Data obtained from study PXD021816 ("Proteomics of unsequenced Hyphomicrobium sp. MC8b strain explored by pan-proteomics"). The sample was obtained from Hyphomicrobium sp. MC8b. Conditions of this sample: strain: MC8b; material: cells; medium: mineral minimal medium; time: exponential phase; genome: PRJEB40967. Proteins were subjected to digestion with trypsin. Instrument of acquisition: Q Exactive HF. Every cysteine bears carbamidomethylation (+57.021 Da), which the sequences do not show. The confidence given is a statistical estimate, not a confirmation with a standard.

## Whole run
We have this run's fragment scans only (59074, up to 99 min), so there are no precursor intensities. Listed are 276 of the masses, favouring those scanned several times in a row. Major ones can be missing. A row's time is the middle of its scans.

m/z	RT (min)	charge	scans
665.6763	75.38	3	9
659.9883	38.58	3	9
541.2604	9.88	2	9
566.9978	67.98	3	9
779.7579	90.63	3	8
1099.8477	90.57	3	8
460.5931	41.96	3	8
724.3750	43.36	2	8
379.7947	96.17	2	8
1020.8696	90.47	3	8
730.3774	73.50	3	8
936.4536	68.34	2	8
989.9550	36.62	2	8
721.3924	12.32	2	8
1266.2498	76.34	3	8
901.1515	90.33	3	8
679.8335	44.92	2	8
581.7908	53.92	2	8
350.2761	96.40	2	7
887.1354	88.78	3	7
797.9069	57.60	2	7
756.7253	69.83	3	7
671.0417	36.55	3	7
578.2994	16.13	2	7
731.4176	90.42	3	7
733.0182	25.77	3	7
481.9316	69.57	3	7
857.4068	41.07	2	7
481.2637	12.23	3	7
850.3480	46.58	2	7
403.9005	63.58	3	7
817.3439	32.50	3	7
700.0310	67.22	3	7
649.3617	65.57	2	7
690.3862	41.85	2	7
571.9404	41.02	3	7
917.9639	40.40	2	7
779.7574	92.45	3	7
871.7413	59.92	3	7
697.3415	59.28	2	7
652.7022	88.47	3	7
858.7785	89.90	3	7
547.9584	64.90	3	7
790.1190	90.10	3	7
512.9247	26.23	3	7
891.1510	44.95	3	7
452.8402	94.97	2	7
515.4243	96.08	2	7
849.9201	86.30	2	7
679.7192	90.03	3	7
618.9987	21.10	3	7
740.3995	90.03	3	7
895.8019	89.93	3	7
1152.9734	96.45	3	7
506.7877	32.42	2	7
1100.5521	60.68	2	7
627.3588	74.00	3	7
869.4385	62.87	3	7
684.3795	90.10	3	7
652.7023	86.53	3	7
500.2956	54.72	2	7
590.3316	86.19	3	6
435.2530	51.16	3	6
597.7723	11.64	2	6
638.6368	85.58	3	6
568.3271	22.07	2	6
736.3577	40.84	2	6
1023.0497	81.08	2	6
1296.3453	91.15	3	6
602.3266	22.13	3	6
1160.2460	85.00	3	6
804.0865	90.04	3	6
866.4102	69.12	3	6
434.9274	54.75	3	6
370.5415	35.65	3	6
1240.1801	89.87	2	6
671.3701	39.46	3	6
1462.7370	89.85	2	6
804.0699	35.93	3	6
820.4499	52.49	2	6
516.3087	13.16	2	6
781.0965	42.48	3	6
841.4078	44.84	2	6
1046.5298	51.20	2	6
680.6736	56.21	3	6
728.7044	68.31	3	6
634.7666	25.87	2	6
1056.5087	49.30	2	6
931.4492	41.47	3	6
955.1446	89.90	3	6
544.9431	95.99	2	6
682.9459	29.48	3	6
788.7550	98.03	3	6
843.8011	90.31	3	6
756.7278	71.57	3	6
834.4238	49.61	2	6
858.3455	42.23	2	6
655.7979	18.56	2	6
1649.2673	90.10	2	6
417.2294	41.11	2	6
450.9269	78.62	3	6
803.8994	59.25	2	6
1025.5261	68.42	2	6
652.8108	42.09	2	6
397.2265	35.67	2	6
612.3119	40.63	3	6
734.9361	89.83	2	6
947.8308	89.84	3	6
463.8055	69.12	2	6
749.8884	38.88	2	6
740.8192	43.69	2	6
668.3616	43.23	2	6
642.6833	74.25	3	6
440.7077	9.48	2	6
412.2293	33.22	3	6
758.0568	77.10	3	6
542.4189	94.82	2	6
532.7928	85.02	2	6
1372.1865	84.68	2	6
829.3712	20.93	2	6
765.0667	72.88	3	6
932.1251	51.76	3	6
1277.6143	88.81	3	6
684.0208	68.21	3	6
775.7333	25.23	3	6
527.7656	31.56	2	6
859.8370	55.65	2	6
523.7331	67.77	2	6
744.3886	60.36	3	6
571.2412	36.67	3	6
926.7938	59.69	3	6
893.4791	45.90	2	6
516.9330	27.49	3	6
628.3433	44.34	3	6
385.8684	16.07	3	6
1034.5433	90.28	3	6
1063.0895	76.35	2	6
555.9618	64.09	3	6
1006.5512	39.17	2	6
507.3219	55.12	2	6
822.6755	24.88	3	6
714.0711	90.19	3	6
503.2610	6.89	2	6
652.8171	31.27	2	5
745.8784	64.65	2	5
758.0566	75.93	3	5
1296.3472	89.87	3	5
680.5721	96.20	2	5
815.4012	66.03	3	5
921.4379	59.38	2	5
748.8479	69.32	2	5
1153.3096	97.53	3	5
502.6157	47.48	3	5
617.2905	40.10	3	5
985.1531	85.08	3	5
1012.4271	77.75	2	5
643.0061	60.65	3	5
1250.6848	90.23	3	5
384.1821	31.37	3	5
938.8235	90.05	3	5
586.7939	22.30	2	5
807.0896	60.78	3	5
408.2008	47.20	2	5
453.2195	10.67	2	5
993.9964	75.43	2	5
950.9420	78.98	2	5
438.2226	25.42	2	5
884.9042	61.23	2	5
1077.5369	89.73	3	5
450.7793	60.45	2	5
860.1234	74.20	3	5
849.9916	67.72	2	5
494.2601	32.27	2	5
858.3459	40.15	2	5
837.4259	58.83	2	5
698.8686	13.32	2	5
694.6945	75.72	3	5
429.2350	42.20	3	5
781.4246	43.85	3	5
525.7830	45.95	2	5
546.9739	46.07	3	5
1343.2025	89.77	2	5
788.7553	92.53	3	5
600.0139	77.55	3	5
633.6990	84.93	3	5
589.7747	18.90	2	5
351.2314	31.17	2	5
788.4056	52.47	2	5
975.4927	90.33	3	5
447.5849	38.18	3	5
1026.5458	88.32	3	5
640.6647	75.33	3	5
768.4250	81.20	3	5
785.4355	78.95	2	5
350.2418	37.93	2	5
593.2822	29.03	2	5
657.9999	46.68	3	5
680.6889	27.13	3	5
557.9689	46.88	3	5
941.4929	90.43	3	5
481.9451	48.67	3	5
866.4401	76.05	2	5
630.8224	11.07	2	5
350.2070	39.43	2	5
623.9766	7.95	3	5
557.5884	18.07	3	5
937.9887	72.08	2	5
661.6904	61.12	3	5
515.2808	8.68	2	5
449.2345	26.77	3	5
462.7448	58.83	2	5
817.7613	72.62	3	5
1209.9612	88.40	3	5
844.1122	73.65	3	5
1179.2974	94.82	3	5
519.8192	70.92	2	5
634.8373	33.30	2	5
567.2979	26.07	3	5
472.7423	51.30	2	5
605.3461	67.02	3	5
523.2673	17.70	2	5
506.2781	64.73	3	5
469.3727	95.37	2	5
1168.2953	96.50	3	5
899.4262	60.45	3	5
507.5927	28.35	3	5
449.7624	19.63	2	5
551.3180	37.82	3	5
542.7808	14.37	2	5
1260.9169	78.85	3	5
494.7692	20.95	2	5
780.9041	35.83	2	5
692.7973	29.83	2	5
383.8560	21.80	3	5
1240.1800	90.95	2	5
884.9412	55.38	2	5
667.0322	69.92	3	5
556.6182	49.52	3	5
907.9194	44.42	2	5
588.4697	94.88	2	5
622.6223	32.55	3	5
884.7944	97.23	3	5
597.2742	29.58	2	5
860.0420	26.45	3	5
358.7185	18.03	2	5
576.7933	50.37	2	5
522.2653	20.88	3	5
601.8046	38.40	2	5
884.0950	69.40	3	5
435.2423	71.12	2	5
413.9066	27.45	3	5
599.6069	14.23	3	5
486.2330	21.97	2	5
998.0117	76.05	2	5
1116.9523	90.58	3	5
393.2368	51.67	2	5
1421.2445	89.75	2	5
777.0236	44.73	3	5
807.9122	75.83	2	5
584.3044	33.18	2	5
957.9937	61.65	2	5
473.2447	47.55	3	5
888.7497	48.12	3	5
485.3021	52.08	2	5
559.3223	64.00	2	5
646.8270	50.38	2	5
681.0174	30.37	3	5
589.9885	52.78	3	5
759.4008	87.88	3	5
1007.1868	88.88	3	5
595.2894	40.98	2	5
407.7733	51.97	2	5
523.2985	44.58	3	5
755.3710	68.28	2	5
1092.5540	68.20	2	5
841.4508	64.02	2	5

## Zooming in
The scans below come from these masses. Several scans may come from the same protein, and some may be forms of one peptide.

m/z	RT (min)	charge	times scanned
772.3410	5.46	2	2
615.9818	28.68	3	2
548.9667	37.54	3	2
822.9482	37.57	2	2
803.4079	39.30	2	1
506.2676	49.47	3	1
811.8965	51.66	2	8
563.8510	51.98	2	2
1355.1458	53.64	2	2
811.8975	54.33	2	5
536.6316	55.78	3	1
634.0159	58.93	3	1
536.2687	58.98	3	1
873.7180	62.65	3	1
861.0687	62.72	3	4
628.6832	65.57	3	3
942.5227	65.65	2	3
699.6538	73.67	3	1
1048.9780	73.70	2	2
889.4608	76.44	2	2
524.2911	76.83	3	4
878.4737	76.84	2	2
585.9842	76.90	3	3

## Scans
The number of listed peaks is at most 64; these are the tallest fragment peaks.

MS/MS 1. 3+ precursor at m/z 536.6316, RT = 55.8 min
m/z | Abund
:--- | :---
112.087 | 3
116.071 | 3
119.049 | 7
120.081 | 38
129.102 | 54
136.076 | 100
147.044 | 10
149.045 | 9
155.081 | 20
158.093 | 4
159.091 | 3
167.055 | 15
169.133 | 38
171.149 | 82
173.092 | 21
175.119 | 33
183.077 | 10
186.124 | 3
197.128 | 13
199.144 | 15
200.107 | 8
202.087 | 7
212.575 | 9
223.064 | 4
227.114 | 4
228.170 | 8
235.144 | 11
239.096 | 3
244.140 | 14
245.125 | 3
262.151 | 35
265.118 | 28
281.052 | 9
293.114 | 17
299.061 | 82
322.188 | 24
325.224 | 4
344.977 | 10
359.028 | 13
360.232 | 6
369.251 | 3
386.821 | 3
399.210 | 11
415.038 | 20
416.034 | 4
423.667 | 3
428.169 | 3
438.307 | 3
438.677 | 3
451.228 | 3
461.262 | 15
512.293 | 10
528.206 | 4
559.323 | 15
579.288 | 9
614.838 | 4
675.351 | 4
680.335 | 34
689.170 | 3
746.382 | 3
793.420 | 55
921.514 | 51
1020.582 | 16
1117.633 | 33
Peak annotations: 112.087 is imm. R-NH3 | 120.081 is imm. F | 136.076 is imm. Y | 158.093 is y1-NH3 | 169.133 is internal PV-CO | 171.149 is a2 | 175.119 is y1 | 197.128 is internal PV | 199.144 is b2 | 228.170 is internal VK | 265.118 is internal YE-CO | 293.114 is internal YE | 322.188 is y2 | 325.224 is internal PVK | 438.307 is internal PVKL | 451.228 is y3 | 461.262 is y7^2 | 559.323 is y9^2 | 579.288 is y4 | 614.838 is y10-H2O^2 | 680.335 is y5 | 793.420 is y6 | 921.514 is y7 | 1020.582 is y8 | 1117.633 is y9
First choice: VVYEPVKLTQEFR
Conf.: 99%
Source protein: NADH-quinone oxidoreductase subunit C (nuoC, A0A1I7NG98, Hyphomicrobium facile)

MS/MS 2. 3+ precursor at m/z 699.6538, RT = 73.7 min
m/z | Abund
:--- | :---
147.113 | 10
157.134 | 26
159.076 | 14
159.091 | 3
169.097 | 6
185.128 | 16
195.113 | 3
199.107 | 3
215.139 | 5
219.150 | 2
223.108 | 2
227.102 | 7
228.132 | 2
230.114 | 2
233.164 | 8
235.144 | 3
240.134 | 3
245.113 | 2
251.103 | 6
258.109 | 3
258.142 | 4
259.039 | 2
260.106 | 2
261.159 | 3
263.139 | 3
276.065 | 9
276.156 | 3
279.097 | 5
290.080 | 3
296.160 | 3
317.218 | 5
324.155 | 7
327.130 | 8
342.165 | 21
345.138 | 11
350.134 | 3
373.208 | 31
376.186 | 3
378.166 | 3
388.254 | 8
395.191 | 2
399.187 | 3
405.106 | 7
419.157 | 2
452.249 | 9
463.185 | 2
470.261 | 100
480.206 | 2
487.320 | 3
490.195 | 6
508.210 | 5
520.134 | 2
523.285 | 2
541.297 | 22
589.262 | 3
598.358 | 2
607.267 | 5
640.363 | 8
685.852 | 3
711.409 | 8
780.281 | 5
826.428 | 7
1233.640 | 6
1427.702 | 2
Peak annotations: 147.113 is y1 | 159.076 is b2 | 169.097 is internal AP | 195.113 is internal PP | 199.107 is internal PE-CO | 227.102 is internal PE | 230.114 is b3 | 233.164 is internal FL-CO | 235.144 is internal YV-CO | 251.103 is internal DY-CO | 258.109 is internal AAD | 258.142 is y2-H2O | 261.159 is internal FL | 263.139 is internal YV | 276.065 is internal DC | 276.156 is y2 | 279.097 is internal DY | 290.080 is internal CE | 324.155 is internal PPE | 327.130 is b4-H2O | 345.138 is b4 | 350.134 is internal ADY | 373.208 is y3 | 376.186 is internal FLD | 378.166 is internal DYV | 395.191 is internal APPE | 405.106 is internal DCE | 452.249 is y4-H2O | 470.261 is y4 | 480.206 is a5 | 490.195 is b5-H2O | 508.210 is b5 | 520.134 is internal DCED | 523.285 is y5-H2O | 541.297 is y5 | 589.262 is b6-H2O | 607.267 is b6 | 640.363 is y6 | 711.409 is y7 | 826.428 is y8
First choice: SAADYVFLDCEDAVAPPEK
Conf.: 99%
Source protein: Beta-methylmalyl-CoA/L-malyl-CoA lyase (SAMN04488557_3113, A0A1I7NRV7, Hyphomicrobium facile)

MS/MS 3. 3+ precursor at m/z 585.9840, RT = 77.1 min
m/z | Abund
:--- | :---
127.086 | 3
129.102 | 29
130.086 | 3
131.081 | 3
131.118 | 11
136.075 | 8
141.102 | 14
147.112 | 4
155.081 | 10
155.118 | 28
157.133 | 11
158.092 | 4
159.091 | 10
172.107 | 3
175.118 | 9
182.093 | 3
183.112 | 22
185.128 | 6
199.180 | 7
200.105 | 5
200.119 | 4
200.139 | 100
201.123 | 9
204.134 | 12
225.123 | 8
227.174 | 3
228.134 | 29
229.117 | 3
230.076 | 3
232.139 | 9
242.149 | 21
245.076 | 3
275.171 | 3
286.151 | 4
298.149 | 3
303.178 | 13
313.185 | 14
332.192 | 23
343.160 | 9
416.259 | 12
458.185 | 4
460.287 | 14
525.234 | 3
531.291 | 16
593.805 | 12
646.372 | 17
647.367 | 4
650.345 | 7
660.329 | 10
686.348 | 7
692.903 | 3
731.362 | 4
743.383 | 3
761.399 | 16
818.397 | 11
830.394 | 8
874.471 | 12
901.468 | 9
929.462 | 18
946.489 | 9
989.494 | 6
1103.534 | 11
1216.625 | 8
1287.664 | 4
Peak annotations: 129.102 is y1-H2O | 130.086 is y1-NH3 | 147.112 is y1 | 159.091 is imm. W | 200.139 is a2 | 204.134 is y2 | 228.134 is b2 | 275.171 is y3 | 313.185 is internal IQA | 332.192 is y4 | 343.160 is internal LND | 458.185 is internal NDLD | 460.287 is y5 | 646.372 is y6 | 743.383 is y7-H2O | 761.399 is y7 | 874.471 is y8 | 989.494 is y9 | 1103.534 is y10 | 1216.625 is y11 | 1287.664 is y12
First choice: NIIQALNDLDWKGAGK
Conf.: 99%
Source protein: a variant or close relative of Beta-methylmalyl-CoA/L-malyl-CoA lyase (SAMN04488557_3113, A0A1I7NRV7, Hyphomicrobium facile)

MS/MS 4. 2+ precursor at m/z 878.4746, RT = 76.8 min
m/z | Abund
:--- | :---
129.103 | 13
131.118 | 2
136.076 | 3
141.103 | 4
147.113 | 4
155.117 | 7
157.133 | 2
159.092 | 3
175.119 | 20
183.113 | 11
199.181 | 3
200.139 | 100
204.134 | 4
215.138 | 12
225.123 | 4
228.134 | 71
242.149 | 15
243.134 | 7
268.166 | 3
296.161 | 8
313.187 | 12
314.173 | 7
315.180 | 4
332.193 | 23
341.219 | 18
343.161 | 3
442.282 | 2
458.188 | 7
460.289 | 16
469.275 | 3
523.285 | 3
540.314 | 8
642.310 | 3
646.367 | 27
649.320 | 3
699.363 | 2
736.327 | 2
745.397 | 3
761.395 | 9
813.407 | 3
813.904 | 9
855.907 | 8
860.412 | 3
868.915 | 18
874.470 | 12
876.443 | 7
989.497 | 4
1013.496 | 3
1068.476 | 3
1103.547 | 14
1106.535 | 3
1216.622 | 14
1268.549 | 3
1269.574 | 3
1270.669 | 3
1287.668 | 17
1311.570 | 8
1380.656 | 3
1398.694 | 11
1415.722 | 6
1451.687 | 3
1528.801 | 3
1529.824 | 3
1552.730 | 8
Same neutral mass as scan 3, in a different charge state and at about the same time. Recurring here: scan 3's y5, y6, y7, y8, y9, y10, y11 and y12.
Peak annotations: 129.103 is y1-H2O | 147.113 is y1 | 159.092 is imm. W | 200.139 is a2 | 204.134 is y2 | 228.134 is b2 | 242.149 is internal IQ | 313.187 is internal IQA | 315.180 is internal WK | 332.193 is y4 | 341.219 is b3 | 343.161 is internal LND | 458.188 is internal NDLD | 460.289 is y5 | 469.275 is b4 | 523.285 is b5-NH3 | 540.314 is b5 | 646.367 is y6 | 699.363 is y13-H2O^2 | 761.395 is y7 | 874.470 is y8 | 989.497 is y9 | 1103.547 is y10 | 1216.622 is y11 | 1287.668 is y12 | 1398.694 is y13-NH3 | 1415.722 is y13 | 1528.801 is y14
First choice: NIIQALNDLDWKGAGK
Conf.: 99%
Source protein: a variant or close relative of Beta-methylmalyl-CoA/L-malyl-CoA lyase (SAMN04488557_3113, A0A1I7NRV7, Hyphomicrobium facile)

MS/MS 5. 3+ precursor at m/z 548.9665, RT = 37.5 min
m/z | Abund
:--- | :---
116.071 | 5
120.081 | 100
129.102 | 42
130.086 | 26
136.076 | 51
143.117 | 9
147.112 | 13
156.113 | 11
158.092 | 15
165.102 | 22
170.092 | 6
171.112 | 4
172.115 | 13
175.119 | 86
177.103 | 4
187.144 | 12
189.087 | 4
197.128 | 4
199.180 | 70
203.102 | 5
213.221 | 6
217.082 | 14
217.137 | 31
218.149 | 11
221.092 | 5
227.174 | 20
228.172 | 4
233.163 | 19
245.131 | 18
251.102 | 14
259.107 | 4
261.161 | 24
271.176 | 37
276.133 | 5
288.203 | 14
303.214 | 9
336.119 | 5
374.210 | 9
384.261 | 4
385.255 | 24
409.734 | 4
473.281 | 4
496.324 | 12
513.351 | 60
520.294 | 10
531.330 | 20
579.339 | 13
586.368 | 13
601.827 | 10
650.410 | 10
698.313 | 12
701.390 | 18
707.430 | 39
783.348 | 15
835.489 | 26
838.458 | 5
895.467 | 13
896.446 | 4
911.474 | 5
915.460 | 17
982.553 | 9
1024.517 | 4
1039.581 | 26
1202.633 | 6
Peak annotations: 120.081 is imm. F | 129.102 is y1-H2O | 130.086 is y1-NH3 | 136.076 is imm. Y | 147.112 is y1 | 189.087 is internal TD-CO | 199.180 is a2 | 217.082 is internal TD | 221.092 is internal YG | 227.174 is b2 | 276.133 is internal FQ | 303.214 is y2 | 336.119 is internal DYG | 409.734 is y7-NH3^2 | 496.324 is y4-NH3 | 513.351 is y4 | 520.294 is y9^2 | 601.827 is y10^2 | 650.410 is y5 | 707.430 is y6 | 835.489 is y7 | 982.553 is y8 | 1039.581 is y9 | 1202.633 is y10
First choice: ILTDYGFQGHPLRK
Conf.: 99%
Source protein: NADH-quinone oxidoreductase subunit C (nuoC, A0A1I7NG98, Hyphomicrobium facile)

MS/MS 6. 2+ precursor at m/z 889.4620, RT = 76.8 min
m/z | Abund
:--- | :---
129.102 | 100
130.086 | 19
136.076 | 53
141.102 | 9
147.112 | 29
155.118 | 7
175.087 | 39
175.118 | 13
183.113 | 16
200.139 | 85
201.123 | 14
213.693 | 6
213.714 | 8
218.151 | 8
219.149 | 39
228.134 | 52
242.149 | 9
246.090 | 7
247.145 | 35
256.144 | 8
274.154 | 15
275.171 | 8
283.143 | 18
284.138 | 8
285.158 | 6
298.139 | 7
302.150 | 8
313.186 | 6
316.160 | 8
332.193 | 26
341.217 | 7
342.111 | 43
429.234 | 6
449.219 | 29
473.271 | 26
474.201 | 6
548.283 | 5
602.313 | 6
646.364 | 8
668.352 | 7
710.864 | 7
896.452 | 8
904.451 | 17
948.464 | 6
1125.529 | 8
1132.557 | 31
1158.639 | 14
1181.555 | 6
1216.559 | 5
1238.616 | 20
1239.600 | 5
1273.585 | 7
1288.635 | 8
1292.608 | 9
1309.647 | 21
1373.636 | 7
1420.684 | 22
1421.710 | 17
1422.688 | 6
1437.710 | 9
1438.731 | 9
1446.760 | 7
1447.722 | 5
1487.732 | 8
Compared with scan 4, the neutral mass is about 21.97 Da heavier. Recurring here: scan 4's b2, b3, y1, y4 and y6. Moved by the same mass: that scan's y8 to 896.452, y10 to 1125.529, y11 to 1238.616, y12 to 1309.647, y13 to 1437.710.
Peak annotations: 129.102 is y1-H2O | 130.086 is y1-NH3 | 147.112 is y1 | 200.139 is a2 | 228.134 is b2 | 275.171 is y3 | 313.186 is internal IQA | 332.193 is y4 | 341.217 is b3 | 646.364 is y6 | 896.452 is y8 | 1125.529 is y10 | 1132.557 is b10 | 1238.616 is y11 | 1292.608 is y12-NH3 | 1309.647 is y12 | 1420.684 is y13-NH3 | 1437.710 is y13
First choice: NIIQALNDLDWKGAGK, carrying a sodium ion in place of a proton (+21.982 Da) at an undetermined site
Conf.: 90%
Source protein: a variant or close relative of Beta-methylmalyl-CoA/L-malyl-CoA lyase (SAMN04488557_3113, A0A1I7NRV7, Hyphomicrobium facile)

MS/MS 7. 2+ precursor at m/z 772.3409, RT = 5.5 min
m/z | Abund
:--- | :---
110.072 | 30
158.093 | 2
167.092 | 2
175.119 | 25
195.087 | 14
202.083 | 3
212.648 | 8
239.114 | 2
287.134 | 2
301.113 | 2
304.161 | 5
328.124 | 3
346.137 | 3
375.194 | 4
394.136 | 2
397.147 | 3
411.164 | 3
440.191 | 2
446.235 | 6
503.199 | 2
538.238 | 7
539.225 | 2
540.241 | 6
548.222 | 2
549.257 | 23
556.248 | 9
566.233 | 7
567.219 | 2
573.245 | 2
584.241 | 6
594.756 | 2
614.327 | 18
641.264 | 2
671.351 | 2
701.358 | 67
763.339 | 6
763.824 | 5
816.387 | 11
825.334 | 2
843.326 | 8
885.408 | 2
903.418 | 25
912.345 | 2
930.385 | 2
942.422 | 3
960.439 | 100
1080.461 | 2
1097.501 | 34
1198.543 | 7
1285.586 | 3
Peak annotations: no assignments
First choice: no confident match

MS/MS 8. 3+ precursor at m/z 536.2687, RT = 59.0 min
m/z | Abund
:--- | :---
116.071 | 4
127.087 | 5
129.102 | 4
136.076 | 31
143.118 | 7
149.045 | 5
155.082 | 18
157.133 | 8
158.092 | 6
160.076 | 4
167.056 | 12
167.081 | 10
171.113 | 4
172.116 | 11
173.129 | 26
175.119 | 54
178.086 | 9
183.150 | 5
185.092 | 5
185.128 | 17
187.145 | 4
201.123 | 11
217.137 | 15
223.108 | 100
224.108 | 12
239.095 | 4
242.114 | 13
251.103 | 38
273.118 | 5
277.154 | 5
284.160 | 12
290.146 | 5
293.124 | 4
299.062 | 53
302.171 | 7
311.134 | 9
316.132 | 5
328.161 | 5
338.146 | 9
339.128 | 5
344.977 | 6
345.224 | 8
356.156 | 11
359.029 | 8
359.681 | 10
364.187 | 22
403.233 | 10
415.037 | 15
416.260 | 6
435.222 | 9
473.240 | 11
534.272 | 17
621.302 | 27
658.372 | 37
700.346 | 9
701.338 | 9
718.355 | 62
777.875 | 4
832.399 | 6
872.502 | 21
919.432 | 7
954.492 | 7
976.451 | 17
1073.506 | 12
Peak annotations: 127.087 is internal PG-CO | 136.076 is imm. Y | 143.118 is internal AV-CO | 155.082 is internal PG | 157.133 is internal LA-CO | 158.092 is y1-NH3 | 167.081 is internal PS-H2O | 171.113 is internal AV | 175.119 is y1 | 185.092 is internal PS | 185.128 is internal LA | 223.108 is a2 | 242.114 is internal PGS | 251.103 is b2 | 273.118 is y2-NH3 | 277.154 is internal YL | 290.146 is y2 | 316.132 is internal PSM | 356.156 is internal PGSN | 359.681 is y6^2 | 364.187 is b3 | 403.233 is y3 | 435.222 is b4 | 534.272 is y4 | 621.302 is y5 | 700.346 is y6-H2O | 718.355 is y6 | 832.399 is y7 | 919.432 is y8 | 976.451 is y9
First choice: SYLAVPGSNPSMIDR
Conf.: 99%
Source protein: a variant or close relative of Beta-methylmalyl-CoA/L-malyl-CoA lyase (SAMN04488557_3113, A0A1I7NRV7, Hyphomicrobium facile)

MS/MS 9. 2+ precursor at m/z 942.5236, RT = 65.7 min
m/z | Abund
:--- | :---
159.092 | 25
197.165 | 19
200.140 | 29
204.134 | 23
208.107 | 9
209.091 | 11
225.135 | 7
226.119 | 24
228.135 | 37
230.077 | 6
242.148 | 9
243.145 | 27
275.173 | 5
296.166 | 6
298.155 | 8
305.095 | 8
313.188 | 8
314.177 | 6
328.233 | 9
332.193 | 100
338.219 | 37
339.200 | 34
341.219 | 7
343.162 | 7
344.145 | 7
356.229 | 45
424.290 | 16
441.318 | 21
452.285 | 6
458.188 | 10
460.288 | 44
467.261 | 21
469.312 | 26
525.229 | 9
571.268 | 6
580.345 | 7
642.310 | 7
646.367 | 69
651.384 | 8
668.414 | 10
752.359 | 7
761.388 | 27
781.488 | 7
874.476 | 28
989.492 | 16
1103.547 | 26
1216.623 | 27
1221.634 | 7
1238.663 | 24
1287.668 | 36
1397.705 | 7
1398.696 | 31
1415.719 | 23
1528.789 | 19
Relative to scan 4, the neutral mass is about 128.10 Da heavier. Recurring here: that scan's y7, y8, y9, y10, y11, y12, y13 and y14. Shifted by that mass: scan 4's b2 to 356.229 (b3 here), b3 to 469.312 (b4 here), b5 to 668.414 (b6 here).
Peak annotations: 159.092 is imm. W | 200.140 is internal NI-CO | 204.134 is y2 | 225.135 is b2-H2O | 226.119 is b2-NH3 | 228.135 is internal NI | 230.077 is internal ND | 242.148 is internal IQ | 243.145 is b2 | 275.173 is y3 | 313.188 is internal IQA | 328.233 is a3 | 332.193 is y4 | 338.219 is b3-H2O | 339.200 is b3-NH3 | 341.219 is internal NII | 343.162 is internal LND | 344.145 is internal DLD | 356.229 is b3 | 441.318 is a4 | 452.285 is b4-NH3 | 458.188 is internal NDLD | 460.288 is y5 | 469.312 is b4 | 580.345 is b5-NH3 | 646.367 is y6 | 651.384 is b6-NH3 | 668.414 is b6 | 761.388 is y7 | 781.488 is b7 | 874.476 is y8 | 989.492 is y9 | 1103.547 is y10 | 1216.623 is y11 | 1221.634 is b11-NH3 | 1238.663 is b11 | 1287.668 is y12 | 1397.705 is y13-H2O | 1398.696 is y13-NH3 | 1415.719 is y13 | 1528.789 is y14
First choice: KNIIQALNDLDWKGAGK
Conf.: 99%
Source protein: a variant or close relative of Beta-methylmalyl-CoA/L-malyl-CoA lyase (SAMN04488557_3113, A0A1I7NRV7, Hyphomicrobium facile)

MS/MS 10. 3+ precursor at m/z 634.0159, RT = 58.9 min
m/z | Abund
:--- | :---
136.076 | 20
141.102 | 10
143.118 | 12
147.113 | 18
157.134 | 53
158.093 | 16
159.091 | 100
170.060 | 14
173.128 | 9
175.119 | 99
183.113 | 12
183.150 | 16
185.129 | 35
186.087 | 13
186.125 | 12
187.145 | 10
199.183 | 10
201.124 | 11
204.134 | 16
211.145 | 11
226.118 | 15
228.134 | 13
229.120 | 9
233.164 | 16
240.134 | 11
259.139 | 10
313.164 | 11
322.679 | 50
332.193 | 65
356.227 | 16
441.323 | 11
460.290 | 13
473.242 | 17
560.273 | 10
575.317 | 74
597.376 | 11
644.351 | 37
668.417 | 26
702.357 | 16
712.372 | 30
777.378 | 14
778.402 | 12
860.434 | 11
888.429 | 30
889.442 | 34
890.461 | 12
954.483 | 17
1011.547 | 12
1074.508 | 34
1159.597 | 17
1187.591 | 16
Compared with scan 9, the neutral mass is about 15.99 Da heavier. Recurring here: that scan's b3, b6, y2, y4 and y5. Shifted by that mass: scan 9's y7 to 777.378, y8 to 890.461.
Peak annotations: 147.113 is y1 | 159.091 is imm. W | 186.087 is internal GAG | 186.125 is y2-H2O | 204.134 is y2 | 226.118 is b2-NH3 | 332.193 is y4 | 356.227 is b3 | 460.290 is y5 | 560.273 is y10^2 | 597.376 is b5 | 668.417 is b6 | 712.372 is b12-NH3^2 | 777.378 is y7 | 890.461 is y8
First choice: KNIIQALNDLDW[+15.9949]KGAGK
Conf.: 75%
Not ruled out: anything else, 25%
Source protein: a variant or close relative of Beta-methylmalyl-CoA/L-malyl-CoA lyase (SAMN04488557_3113, A0A1I7NRV7, Hyphomicrobium facile), if the peptide is right

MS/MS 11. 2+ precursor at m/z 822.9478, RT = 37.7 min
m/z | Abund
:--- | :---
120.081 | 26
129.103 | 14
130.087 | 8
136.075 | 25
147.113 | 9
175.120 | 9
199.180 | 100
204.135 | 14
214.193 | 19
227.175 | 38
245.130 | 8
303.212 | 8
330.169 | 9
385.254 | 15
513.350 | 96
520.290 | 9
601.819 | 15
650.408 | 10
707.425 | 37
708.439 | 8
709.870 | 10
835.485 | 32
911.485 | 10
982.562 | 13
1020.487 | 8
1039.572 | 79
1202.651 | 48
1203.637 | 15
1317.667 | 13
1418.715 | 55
Same neutral mass as scan 5, at another charge and at about the same time. The peaks in common include that scan's y5, y6, y7, y8, y9, y9^2, y10 and y10^2.
Peak annotations: 120.081 is imm. F | 129.103 is y1-H2O | 130.087 is y1-NH3 | 136.075 is imm. Y | 147.113 is y1 | 199.180 is a2 | 227.175 is b2 | 303.212 is y2 | 513.350 is y4 | 520.290 is y9^2 | 601.819 is y10^2 | 650.408 is y5 | 707.425 is y6 | 709.870 is y12^2 | 835.485 is y7 | 982.562 is y8 | 1039.572 is y9 | 1202.651 is y10 | 1317.667 is y11 | 1418.715 is y12
First choice: ILTDYGFQGHPLRK
Conf.: 99%
Source protein: NADH-quinone oxidoreductase subunit C (nuoC, A0A1I7NG98, Hyphomicrobium facile)

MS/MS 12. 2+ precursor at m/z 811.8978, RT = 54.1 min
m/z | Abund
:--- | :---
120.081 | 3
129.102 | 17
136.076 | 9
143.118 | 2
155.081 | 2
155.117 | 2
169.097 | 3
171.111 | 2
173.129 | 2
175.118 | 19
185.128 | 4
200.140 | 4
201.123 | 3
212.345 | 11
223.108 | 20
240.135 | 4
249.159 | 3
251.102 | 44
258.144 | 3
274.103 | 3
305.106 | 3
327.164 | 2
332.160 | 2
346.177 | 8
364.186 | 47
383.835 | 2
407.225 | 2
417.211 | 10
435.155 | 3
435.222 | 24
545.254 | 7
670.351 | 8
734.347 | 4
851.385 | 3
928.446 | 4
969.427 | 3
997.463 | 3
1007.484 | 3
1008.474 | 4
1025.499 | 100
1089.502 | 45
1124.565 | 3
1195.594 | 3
Compared with scan 8, this peptide measures about 16.00 Da heavier. The peaks in common include scan 8's b2, b3, b4 and y1. Moved by the same mass: scan 8's y6 to 734.347.
Peak annotations: 136.076 is imm. Y | 143.118 is internal AV-CO | 155.081 is internal PG | 171.111 is internal AV | 175.118 is y1 | 185.128 is internal LA | 223.108 is a2 | 251.102 is b2 | 346.177 is b3-H2O | 364.186 is b3 | 407.225 is a4 | 417.211 is b4-H2O | 435.222 is b4 | 545.254 is y10^2 | 670.351 is b7-H2O | 734.347 is y6 | 928.446 is y9-CH4SO | 1025.499 is y10-CH4SO | 1089.502 is y10 | 1124.565 is y11-CH4SO
First choice: SYLAVPGSNPSM[+15.9949]IDR
Conf.: 70%
Not ruled out: SYLAVPGSNP[+15.9949]SMIDR, 5%; anything else, 25%
Source protein: a variant or close relative of Beta-methylmalyl-CoA/L-malyl-CoA lyase (SAMN04488557_3113, A0A1I7NRV7, Hyphomicrobium facile), if the peptide is right

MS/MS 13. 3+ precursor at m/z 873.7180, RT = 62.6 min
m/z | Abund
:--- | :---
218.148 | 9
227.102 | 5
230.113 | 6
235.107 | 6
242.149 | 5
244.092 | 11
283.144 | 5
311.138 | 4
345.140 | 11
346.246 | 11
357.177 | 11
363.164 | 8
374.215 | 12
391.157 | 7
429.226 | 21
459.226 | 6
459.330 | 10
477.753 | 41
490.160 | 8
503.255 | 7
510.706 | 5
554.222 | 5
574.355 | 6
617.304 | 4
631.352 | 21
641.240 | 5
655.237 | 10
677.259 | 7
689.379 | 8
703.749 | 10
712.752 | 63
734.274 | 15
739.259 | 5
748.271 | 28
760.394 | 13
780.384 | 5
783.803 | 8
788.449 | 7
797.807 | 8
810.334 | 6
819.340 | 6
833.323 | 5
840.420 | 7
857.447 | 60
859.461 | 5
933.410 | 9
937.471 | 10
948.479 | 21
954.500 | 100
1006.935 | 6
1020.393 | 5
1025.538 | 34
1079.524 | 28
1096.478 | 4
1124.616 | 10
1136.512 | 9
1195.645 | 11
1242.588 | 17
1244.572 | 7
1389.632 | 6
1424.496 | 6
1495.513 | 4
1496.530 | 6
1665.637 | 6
Peak annotations: 227.102 is internal PE | 230.113 is b3 | 242.149 is internal AVA | 345.140 is b4 | 357.177 is internal DAVA | 374.215 is y3 | 429.226 is y7^2 | 477.753 is y8^2 | 503.255 is y4 | 631.352 is y5 | 760.394 is y6 | 840.420 is y7-NH3 | 857.447 is y7 | 933.410 is y16^2 | 937.471 is y8-NH3 | 954.500 is y8 | 1006.935 is y17^2 | 1020.393 is b9 | 1025.538 is y9 | 1124.616 is y10 | 1195.645 is y11 | 1424.496 is b12 | 1665.637 is b15
First choice: SAADYVFLDCEDAVAPPEKEQAR with a calcium ion in place of two protons (+37.947 Da); the site is not settled
Conf.: 90%
Source protein: Beta-methylmalyl-CoA/L-malyl-CoA lyase (SAMN04488557_3113, A0A1I7NRV7, Hyphomicrobium facile)

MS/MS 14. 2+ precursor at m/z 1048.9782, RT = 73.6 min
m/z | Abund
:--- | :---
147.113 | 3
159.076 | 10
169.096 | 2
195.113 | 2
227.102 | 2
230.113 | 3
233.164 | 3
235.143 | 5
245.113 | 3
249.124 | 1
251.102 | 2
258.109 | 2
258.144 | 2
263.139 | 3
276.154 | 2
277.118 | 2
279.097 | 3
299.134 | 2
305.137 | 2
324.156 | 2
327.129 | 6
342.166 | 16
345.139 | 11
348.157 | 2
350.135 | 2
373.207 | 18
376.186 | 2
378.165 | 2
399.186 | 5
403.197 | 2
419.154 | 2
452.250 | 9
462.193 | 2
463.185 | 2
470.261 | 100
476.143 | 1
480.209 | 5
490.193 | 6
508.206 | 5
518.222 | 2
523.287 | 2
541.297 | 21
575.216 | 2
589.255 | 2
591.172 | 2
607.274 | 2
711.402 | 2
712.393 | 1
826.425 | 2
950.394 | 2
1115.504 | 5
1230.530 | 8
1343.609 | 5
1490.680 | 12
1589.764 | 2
Same neutral mass as scan 2, in a different charge state and at about the same time. Recurring here: scan 2's b6, y1, y2, y3, y4, y5, y7 and y8.
Peak annotations: 147.113 is y1 | 159.076 is b2 | 169.096 is internal AP | 195.113 is internal PP | 227.102 is internal PE | 230.113 is b3 | 235.143 is internal YV-CO | 251.102 is internal DY-CO | 258.109 is internal AAD | 258.144 is y2-H2O | 263.139 is internal YV | 276.154 is y2 | 279.097 is internal DY | 324.156 is internal PPE | 327.129 is b4-H2O | 345.139 is b4 | 350.135 is internal ADY | 373.207 is y3 | 376.186 is internal FLD | 378.165 is internal DYV | 452.250 is y4-H2O | 470.261 is y4 | 476.143 is internal CEDA | 480.209 is a5 | 490.193 is b5-H2O | 508.206 is b5 | 523.287 is y5-H2O | 541.297 is y5 | 589.255 is b6-H2O | 607.274 is b6 | 711.402 is y7 | 826.425 is y8 | 1115.504 is y10 | 1230.530 is y11 | 1343.609 is y12 | 1490.680 is y13
First choice: SAADYVFLDCEDAVAPPEK
Conf.: 99%
Source protein: Beta-methylmalyl-CoA/L-malyl-CoA lyase (SAMN04488557_3113, A0A1I7NRV7, Hyphomicrobium facile)

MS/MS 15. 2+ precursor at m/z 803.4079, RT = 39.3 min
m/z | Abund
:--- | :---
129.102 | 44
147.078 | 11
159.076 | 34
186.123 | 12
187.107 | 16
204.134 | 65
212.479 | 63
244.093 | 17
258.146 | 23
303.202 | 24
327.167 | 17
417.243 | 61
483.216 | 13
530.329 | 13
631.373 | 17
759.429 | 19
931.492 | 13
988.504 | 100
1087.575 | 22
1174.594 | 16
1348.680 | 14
Peak annotations: 129.102 is y1-H2O | 159.076 is b2 | 186.123 is y2-H2O | 187.107 is y2-NH3 | 204.134 is y2 | 244.093 is internal N[+0.9840]GA | 258.146 is b3 | 303.202 is y3 | 327.167 is b4-H2O | 417.243 is y4 | 1087.575 is y12 | 1174.594 is y13 | 1348.680 is y15
First choice: TGVSSSIGGN[+0.9840]GATVNVGK
Conf.: 70%
Not ruled out: anything else, 30%

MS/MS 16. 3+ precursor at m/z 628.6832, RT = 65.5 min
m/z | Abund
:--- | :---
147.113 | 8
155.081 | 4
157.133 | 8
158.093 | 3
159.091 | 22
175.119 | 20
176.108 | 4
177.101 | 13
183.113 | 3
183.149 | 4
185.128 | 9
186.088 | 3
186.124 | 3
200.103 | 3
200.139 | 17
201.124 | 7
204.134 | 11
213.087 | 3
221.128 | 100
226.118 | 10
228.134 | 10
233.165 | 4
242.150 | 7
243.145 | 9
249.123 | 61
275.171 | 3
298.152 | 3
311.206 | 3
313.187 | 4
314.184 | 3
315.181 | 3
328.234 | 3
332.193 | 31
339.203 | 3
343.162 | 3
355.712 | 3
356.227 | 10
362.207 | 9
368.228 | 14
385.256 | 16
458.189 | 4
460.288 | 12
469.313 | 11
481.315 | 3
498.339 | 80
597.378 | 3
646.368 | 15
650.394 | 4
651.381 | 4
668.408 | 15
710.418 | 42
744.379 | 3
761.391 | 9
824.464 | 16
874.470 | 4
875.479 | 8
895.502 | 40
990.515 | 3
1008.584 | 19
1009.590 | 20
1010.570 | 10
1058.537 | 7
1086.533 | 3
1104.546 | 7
Same neutral mass as scan 9, in a different charge state and at about the same time. Shared peaks include that scan's b6, y2, y3, y4, y5, y6, y7 and y8.
Peak annotations: 147.113 is y1 | 159.091 is imm. W | 186.088 is internal GAG | 186.124 is y2-H2O | 204.134 is y2 | 226.118 is b2-NH3 | 243.145 is b2 | 275.171 is y3 | 313.187 is internal IQA | 314.184 is y4-H2O | 328.234 is a3 | 332.193 is y4 | 339.203 is b3-NH3 | 343.162 is internal LND | 356.227 is b3 | 458.189 is internal NDLD | 460.288 is y5 | 469.313 is b4 | 597.378 is b5 | 646.368 is y6 | 650.394 is b6-H2O | 651.381 is b6-NH3 | 668.408 is b6 | 761.391 is y7 | 874.470 is y8 | 1010.570 is b9
First choice: KNIIQALNDLDWKGAGK
Conf.: 99%
Source protein: a variant or close relative of Beta-methylmalyl-CoA/L-malyl-CoA lyase (SAMN04488557_3113, A0A1I7NRV7, Hyphomicrobium facile)

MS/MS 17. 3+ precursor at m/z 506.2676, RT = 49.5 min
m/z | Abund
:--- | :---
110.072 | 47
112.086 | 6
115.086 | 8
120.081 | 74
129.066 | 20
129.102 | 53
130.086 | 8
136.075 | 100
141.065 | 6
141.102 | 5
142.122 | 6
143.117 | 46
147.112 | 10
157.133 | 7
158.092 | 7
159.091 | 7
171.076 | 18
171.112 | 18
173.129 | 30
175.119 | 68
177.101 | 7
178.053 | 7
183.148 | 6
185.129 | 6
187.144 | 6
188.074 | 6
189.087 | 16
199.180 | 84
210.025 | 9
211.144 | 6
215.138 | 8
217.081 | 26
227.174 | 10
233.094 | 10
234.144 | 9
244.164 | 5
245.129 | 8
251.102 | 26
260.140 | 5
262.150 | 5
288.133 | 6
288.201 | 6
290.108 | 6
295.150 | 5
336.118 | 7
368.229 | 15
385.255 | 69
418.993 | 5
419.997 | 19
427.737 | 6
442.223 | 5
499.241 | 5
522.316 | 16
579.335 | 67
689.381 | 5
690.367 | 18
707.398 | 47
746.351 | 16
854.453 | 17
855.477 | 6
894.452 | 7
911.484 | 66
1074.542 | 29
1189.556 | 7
Compared with scan 5, this peptide measures about 128.10 Da lighter. Recurring here: scan 5's b2. Moved by the same mass: scan 5's y2 to 175.119 (y1 here), y4 to 385.255 (y3 here), y5 to 522.316 (y4 here), y6 to 579.335 (y5 here), y7 to 707.398 (y6 here).
Peak annotations: 110.072 is imm. H | 112.086 is imm. R-NH3 | 120.081 is imm. F | 136.075 is imm. Y | 158.092 is y1-NH3 | 175.119 is y1 | 183.148 is internal PL-CO | 187.144 is internal LT-CO | 189.087 is internal TD-CO | 199.180 is a2 | 211.144 is internal PL | 215.138 is internal LT | 217.081 is internal TD | 227.174 is b2 | 288.201 is y2 | 336.118 is internal DYG | 368.229 is y3-NH3 | 385.255 is y3 | 427.737 is y7^2 | 522.316 is y4 | 579.335 is y5 | 690.367 is y6-NH3 | 707.398 is y6 | 854.453 is y7 | 894.452 is y8-NH3 | 911.484 is y8 | 1074.542 is y9 | 1189.556 is y10
First choice: ILTDYGFQGHPLR
Conf.: 99%
Source protein: NADH-quinone oxidoreductase subunit C (nuoC, A0A1I7NG98, Hyphomicrobium facile)

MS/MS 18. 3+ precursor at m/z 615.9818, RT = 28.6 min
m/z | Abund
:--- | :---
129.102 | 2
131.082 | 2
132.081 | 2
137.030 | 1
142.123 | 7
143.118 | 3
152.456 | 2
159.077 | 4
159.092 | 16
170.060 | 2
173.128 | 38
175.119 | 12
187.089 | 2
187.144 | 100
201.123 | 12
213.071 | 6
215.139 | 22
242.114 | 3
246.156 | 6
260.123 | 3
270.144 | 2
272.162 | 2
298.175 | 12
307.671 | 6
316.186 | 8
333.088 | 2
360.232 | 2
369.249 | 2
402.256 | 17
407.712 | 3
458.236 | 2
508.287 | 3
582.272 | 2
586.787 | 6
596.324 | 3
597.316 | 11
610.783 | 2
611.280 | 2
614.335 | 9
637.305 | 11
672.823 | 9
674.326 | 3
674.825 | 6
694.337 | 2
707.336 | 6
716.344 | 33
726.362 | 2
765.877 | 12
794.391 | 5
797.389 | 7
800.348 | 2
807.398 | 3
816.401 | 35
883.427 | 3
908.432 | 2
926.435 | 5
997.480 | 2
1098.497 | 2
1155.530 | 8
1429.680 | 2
Peak annotations: 131.082 is internal SA-CO | 159.077 is internal SA | 173.128 is internal TV-CO | 175.119 is y1 | 187.144 is a2 | 201.123 is internal TV | 215.139 is b2 | 242.114 is internal SAT-H2O | 246.156 is y2 | 260.123 is internal SAT | 298.175 is b3-H2O | 316.186 is b3 | 586.787 is y11^2 | 637.305 is y12^2 | 672.823 is y13^2 | 707.336 is y14-H2O^2 | 716.344 is y14^2 | 765.877 is y15^2 | 807.398 is y16-H2O^2 | 816.401 is y16^2 | 1098.497 is y10-NH3 | 1155.530 is y11-NH3
First choice: TITVSATGTVEAEPDQAR
Conf.: 55%
Not ruled out: anything else, 45%
Source protein: 26 kDa periplasmic immunogenic protein (HYPDE_30978, N0BCM2, Hyphomicrobium denitrificans), if the peptide is right

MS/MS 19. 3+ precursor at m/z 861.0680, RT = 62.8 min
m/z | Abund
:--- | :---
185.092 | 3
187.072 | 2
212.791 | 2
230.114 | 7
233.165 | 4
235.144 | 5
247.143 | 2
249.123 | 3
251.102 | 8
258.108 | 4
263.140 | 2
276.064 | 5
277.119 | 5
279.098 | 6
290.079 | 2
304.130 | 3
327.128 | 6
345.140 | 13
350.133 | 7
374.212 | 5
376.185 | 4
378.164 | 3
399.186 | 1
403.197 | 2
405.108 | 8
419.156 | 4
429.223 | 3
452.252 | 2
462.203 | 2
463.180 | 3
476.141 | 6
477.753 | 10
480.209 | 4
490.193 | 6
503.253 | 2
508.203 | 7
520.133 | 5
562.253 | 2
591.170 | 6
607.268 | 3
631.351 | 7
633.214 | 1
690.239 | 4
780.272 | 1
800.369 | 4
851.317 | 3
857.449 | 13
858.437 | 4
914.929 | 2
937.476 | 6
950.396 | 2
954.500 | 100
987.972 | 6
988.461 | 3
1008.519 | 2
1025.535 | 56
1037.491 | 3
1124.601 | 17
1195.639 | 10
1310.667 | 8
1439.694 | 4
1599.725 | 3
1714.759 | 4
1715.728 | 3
Against scan 13, the neutral mass is about 37.95 Da lighter. The peaks in common include that scan's y5, y7, y7^2, y8, y8^2, y9, y10 and y11. Moved by the same mass, divided by the ion's charge: that scan's y17^2 to 987.972.
Peak annotations: 187.072 is internal AD | 230.114 is b3 | 235.144 is internal YV-CO | 247.143 is internal VF | 251.102 is internal DY-CO | 258.108 is internal EQ | 263.140 is internal YV | 276.064 is internal DC | 279.098 is internal DY | 290.079 is internal CE | 327.128 is b4-H2O | 345.140 is b4 | 350.133 is internal ADY | 374.212 is y3 | 376.185 is internal FLD | 378.164 is internal DYV | 405.108 is internal DCE | 429.223 is y7^2 | 452.252 is internal PPEK | 476.141 is internal CEDA | 477.753 is y8^2 | 480.209 is a5 | 490.193 is b5-H2O | 503.253 is y4 | 508.203 is b5 | 520.133 is internal DCED | 607.268 is b6 | 631.351 is y5 | 800.369 is y14^2 | 857.449 is y7 | 937.476 is y8-NH3 | 954.500 is y8 | 987.972 is y17^2 | 1008.519 is y9-NH3 | 1025.535 is y9 | 1037.491 is y18^2 | 1124.601 is y10 | 1195.639 is y11 | 1310.667 is y12 | 1439.694 is y13 | 1599.725 is y14 | 1714.759 is y15
First choice: SAADYVFLDCEDAVAPPEKEQAR
Conf.: 99%
Source protein: Beta-methylmalyl-CoA/L-malyl-CoA lyase (SAMN04488557_3113, A0A1I7NRV7, Hyphomicrobium facile)

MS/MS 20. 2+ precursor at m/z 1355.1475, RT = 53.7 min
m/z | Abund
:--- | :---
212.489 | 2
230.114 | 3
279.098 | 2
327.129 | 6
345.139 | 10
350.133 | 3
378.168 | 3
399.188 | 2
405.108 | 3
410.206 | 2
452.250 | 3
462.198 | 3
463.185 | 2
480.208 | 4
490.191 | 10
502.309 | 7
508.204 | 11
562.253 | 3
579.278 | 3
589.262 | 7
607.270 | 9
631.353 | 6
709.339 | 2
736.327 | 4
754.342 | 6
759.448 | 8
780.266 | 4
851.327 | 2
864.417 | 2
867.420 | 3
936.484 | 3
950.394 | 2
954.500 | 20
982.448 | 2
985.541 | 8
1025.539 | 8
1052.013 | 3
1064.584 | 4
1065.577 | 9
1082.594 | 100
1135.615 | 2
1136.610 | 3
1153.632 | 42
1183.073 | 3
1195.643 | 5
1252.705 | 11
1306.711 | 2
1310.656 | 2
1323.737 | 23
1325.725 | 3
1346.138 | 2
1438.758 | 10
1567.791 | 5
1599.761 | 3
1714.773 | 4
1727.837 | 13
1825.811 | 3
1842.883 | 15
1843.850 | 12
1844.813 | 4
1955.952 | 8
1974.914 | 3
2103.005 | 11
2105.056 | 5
Compared with scan 19, this peptide measures about 128.10 Da heavier. The peaks in common include that scan's b3, b4, b5 and b6. Moved by the same mass: that scan's y3 to 502.309 (y4 here), y4 to 631.353 (y5 here), y5 to 759.448 (y6 here), y7 to 985.541 (y8 here), y8 to 1082.594 (y9 here).
Peak annotations: 230.114 is b3 | 279.098 is internal DY | 327.129 is b4-H2O | 345.139 is b4 | 350.133 is internal ADY | 378.168 is internal DYV | 405.108 is internal DCE | 410.206 is internal YVF | 452.250 is internal PPEK | 480.208 is a5 | 490.191 is b5-H2O | 502.309 is y4 | 508.204 is b5 | 579.278 is a6 | 589.262 is b6-H2O | 607.270 is b6 | 631.353 is y5 | 736.327 is b7-H2O | 754.342 is b7 | 759.448 is y6 | 864.417 is y15^2 | 867.420 is b8 | 982.448 is b9 | 985.541 is y8 | 1052.013 is y18^2 | 1064.584 is y9-H2O | 1065.577 is y9-NH3 | 1082.594 is y9 | 1135.615 is y10-H2O | 1136.610 is y10-NH3 | 1153.632 is y10 | 1183.073 is y20^2 | 1252.705 is y11 | 1306.711 is y12-NH3 | 1323.737 is y12 | 1346.138 is prec-H2O^2 | 1438.758 is y13 | 1567.791 is y14 | 1727.837 is y15 | 1825.811 is y16-NH3 | 1842.883 is y16 | 1955.952 is y17 | 2103.005 is y18
First choice: SAADYVFLDCEDAVAPPEKEQARK
Conf.: 99%
Source protein: Beta-methylmalyl-CoA/L-malyl-CoA lyase (SAMN04488557_3113, A0A1I7NRV7, Hyphomicrobium facile)

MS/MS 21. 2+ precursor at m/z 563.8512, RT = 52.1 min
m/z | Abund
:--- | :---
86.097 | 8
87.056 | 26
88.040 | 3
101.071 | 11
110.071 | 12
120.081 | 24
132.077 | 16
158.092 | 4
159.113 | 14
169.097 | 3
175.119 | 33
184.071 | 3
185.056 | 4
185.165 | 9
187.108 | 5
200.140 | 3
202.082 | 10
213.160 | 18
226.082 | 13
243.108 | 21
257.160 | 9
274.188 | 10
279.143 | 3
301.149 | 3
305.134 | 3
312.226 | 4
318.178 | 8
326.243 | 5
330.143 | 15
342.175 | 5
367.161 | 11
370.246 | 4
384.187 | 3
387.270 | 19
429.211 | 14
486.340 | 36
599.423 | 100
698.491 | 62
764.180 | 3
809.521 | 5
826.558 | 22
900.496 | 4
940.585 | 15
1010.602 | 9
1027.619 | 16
Peak annotations: no assignments
First choice: no peptide assigned

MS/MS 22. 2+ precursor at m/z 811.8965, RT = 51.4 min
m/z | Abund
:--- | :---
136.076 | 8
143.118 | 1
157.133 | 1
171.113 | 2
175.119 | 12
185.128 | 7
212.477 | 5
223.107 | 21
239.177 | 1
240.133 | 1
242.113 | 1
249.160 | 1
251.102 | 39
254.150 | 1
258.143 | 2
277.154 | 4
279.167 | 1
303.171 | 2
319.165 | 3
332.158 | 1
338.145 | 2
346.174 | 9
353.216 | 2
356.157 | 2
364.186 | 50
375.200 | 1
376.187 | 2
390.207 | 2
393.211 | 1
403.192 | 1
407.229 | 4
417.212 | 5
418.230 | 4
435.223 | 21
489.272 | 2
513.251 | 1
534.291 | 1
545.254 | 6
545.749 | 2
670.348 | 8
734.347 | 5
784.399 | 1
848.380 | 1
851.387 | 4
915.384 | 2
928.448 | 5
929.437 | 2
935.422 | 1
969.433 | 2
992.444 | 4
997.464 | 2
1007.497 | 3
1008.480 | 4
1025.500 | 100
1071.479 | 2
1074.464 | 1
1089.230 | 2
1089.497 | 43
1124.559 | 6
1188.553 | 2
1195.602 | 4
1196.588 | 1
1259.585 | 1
Compared with scan 8, the neutral mass is about 15.99 Da heavier. Recurring here: that scan's b2, b3, b4 and y1. Shifted by that mass: scan 8's y6 to 734.347, y8 to 935.422, y9 to 992.444.
Peak annotations: 136.076 is imm. Y | 143.118 is internal AV-CO | 157.133 is internal LA-CO | 171.113 is internal AV | 175.119 is y1 | 185.128 is internal LA | 223.107 is a2 | 242.113 is internal PGS | 249.160 is internal YL-CO | 251.102 is b2 | 254.150 is internal VPG | 277.154 is internal YL | 346.174 is b3-H2O | 356.157 is internal PGSN | 364.186 is b3 | 407.229 is a4 | 417.212 is b4-H2O | 435.223 is b4 | 513.251 is y10-CH4SO^2 | 534.291 is b5 | 545.254 is y10^2 | 670.348 is b7-H2O | 734.347 is y6 | 784.399 is y7-CH4SO | 928.448 is y9-CH4SO | 935.422 is y8 | 992.444 is y9 | 1025.500 is y10-CH4SO | 1071.479 is y10-H2O | 1089.497 is y10 | 1188.553 is y11 | 1195.602 is y12-CH4SO
First choice: SYLAVPGSNPSM[+15.9949]IDR
Conf.: 99%
Source protein: a variant or close relative of Beta-methylmalyl-CoA/L-malyl-CoA lyase (SAMN04488557_3113, A0A1I7NRV7, Hyphomicrobium facile)

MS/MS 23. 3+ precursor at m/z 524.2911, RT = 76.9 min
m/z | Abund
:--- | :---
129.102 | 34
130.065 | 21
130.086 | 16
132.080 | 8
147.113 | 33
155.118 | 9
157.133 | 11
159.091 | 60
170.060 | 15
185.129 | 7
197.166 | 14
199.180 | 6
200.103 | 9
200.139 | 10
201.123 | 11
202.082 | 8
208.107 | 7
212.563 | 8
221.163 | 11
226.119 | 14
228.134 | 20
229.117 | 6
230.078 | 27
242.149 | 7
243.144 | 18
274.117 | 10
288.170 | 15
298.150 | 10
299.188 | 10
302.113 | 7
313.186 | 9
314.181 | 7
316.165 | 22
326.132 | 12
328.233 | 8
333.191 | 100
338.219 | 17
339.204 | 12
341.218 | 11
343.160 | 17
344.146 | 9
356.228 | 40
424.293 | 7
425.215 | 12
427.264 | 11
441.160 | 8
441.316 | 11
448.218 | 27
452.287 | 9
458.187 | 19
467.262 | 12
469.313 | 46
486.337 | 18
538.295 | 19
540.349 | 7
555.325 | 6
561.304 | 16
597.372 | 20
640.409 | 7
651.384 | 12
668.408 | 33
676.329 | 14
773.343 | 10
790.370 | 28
Relative to scan 16, this peptide measures about 313.18 Da lighter. Shared peaks include that scan's b2, b3, b4, b5, b6 and y1. Moved by the same mass: scan 16's y6 to 333.191 (y2 here), y7 to 448.218 (y3 here), y8 to 561.304 (y4 here).
Peak annotations: 129.102 is y1-H2O | 130.086 is y1-NH3 | 147.113 is y1 | 157.133 is internal AL-CO | 159.091 is imm. W | 185.129 is internal AL | 200.103 is internal QA | 200.139 is internal NI-CO | 201.123 is internal DL-CO | 202.082 is internal ND-CO | 226.119 is b2-NH3 | 228.134 is internal NI | 229.117 is internal DL | 230.078 is internal ND | 242.149 is internal IQ | 243.144 is b2 | 274.117 is internal DW-CO | 299.188 is b5^2 | 302.113 is internal DW | 313.186 is internal IQA | 316.165 is y2-NH3 | 328.233 is a3 | 333.191 is y2 | 338.219 is b3-H2O | 339.204 is b3-NH3 | 341.218 is internal NII | 343.160 is internal LND | 344.146 is internal DLD | 356.228 is b3 | 441.316 is a4 | 448.218 is y3 | 452.287 is b4-NH3 | 458.187 is internal NDLD | 469.313 is b4 | 561.304 is y4 | 597.372 is b5 | 640.409 is a6 | 651.384 is b6-NH3 | 668.408 is b6 | 676.329 is y5 | 773.343 is y6-NH3 | 790.370 is y6
First choice: KNIIQALNDLDWK
Conf.: 99%
Source protein: Beta-methylmalyl-CoA/L-malyl-CoA lyase (SAMN04488557_3113, A0A1I7NRV7, Hyphomicrobium facile)

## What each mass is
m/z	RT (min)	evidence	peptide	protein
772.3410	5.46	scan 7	unassigned	-
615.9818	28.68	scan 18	TITVSATGTVEAEPDQAR (uncertain)	26 kDa periplasmic immunogenic protein (N0BCM2), if the peptide is right
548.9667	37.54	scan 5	ILTDYGFQGHPLRK	nuoC
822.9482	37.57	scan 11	ILTDYGFQGHPLRK	nuoC
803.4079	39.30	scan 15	TGVSSSIGGN[+0.9840]GATVNVGK (uncertain)	-
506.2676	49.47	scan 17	ILTDYGFQGHPLR	nuoC
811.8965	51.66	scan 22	SYLAVPGSNPSM[+15.9949]IDR	a variant or close relative of Beta-methylmalyl-CoA/L-malyl-CoA lyase (A0A1I7NRV7)
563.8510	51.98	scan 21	unassigned	-
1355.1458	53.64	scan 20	SAADYVFLDCEDAVAPPEKEQARK	Beta-methylmalyl-CoA/L-malyl-CoA lyase (A0A1I7NRV7)
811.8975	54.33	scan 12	SYLAVPGSNPSM[+15.9949]IDR (uncertain)	a variant or close relative of Beta-methylmalyl-CoA/L-malyl-CoA lyase (A0A1I7NRV7), if the peptide is right
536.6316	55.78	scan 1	VVYEPVKLTQEFR	nuoC
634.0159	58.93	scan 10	KNIIQALNDLDW[+15.9949]KGAGK (uncertain)	a variant or close relative of Beta-methylmalyl-CoA/L-malyl-CoA lyase (A0A1I7NRV7), if the peptide is right
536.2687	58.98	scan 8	SYLAVPGSNPSMIDR	a variant or close relative of Beta-methylmalyl-CoA/L-malyl-CoA lyase (A0A1I7NRV7)
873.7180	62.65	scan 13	SAADYVFLDCEDAVAPPEKEQAR and a calcium ion in place of two protons (+37.947 Da), position not fixed by the fragments	Beta-methylmalyl-CoA/L-malyl-CoA lyase (A0A1I7NRV7)
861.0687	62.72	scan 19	SAADYVFLDCEDAVAPPEKEQAR	Beta-methylmalyl-CoA/L-malyl-CoA lyase (A0A1I7NRV7)
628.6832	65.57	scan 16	KNIIQALNDLDWKGAGK	a variant or close relative of Beta-methylmalyl-CoA/L-malyl-CoA lyase (A0A1I7NRV7)
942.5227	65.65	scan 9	KNIIQALNDLDWKGAGK	a variant or close relative of Beta-methylmalyl-CoA/L-malyl-CoA lyase (A0A1I7NRV7)
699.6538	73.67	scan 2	SAADYVFLDCEDAVAPPEK	Beta-methylmalyl-CoA/L-malyl-CoA lyase (A0A1I7NRV7)
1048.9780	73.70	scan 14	SAADYVFLDCEDAVAPPEK	Beta-methylmalyl-CoA/L-malyl-CoA lyase (A0A1I7NRV7)
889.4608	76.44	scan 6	NIIQALNDLDWKGAGK, carrying a sodium ion in place of a proton (+21.982 Da) at an undetermined site	a variant or close relative of Beta-methylmalyl-CoA/L-malyl-CoA lyase (A0A1I7NRV7)
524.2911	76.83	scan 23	KNIIQALNDLDWK	Beta-methylmalyl-CoA/L-malyl-CoA lyase (A0A1I7NRV7)
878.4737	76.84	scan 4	NIIQALNDLDWKGAGK	a variant or close relative of Beta-methylmalyl-CoA/L-malyl-CoA lyase (A0A1I7NRV7)
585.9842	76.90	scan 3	NIIQALNDLDWKGAGK	a variant or close relative of Beta-methylmalyl-CoA/L-malyl-CoA lyase (A0A1I7NRV7)

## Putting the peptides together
- Scans 1, 5, 11 and 17: 3 peptides of NADH-quinone oxidoreductase subunit C (nuoC, A0A1I7NG98, Hyphomicrobium facile). These scans cover residues 132-145 and 164-176 of its 201 residues.
- Scans 2, 3, 4, 6, 8, 9, 13, 14, 16, 19, 20, 22 and 23: 7 peptides of Beta-methylmalyl-CoA/L-malyl-CoA lyase (SAMN04488557_3113, A0A1I7NRV7, Hyphomicrobium facile) or of its close relatives. Scans 10 and 12 may belong here too.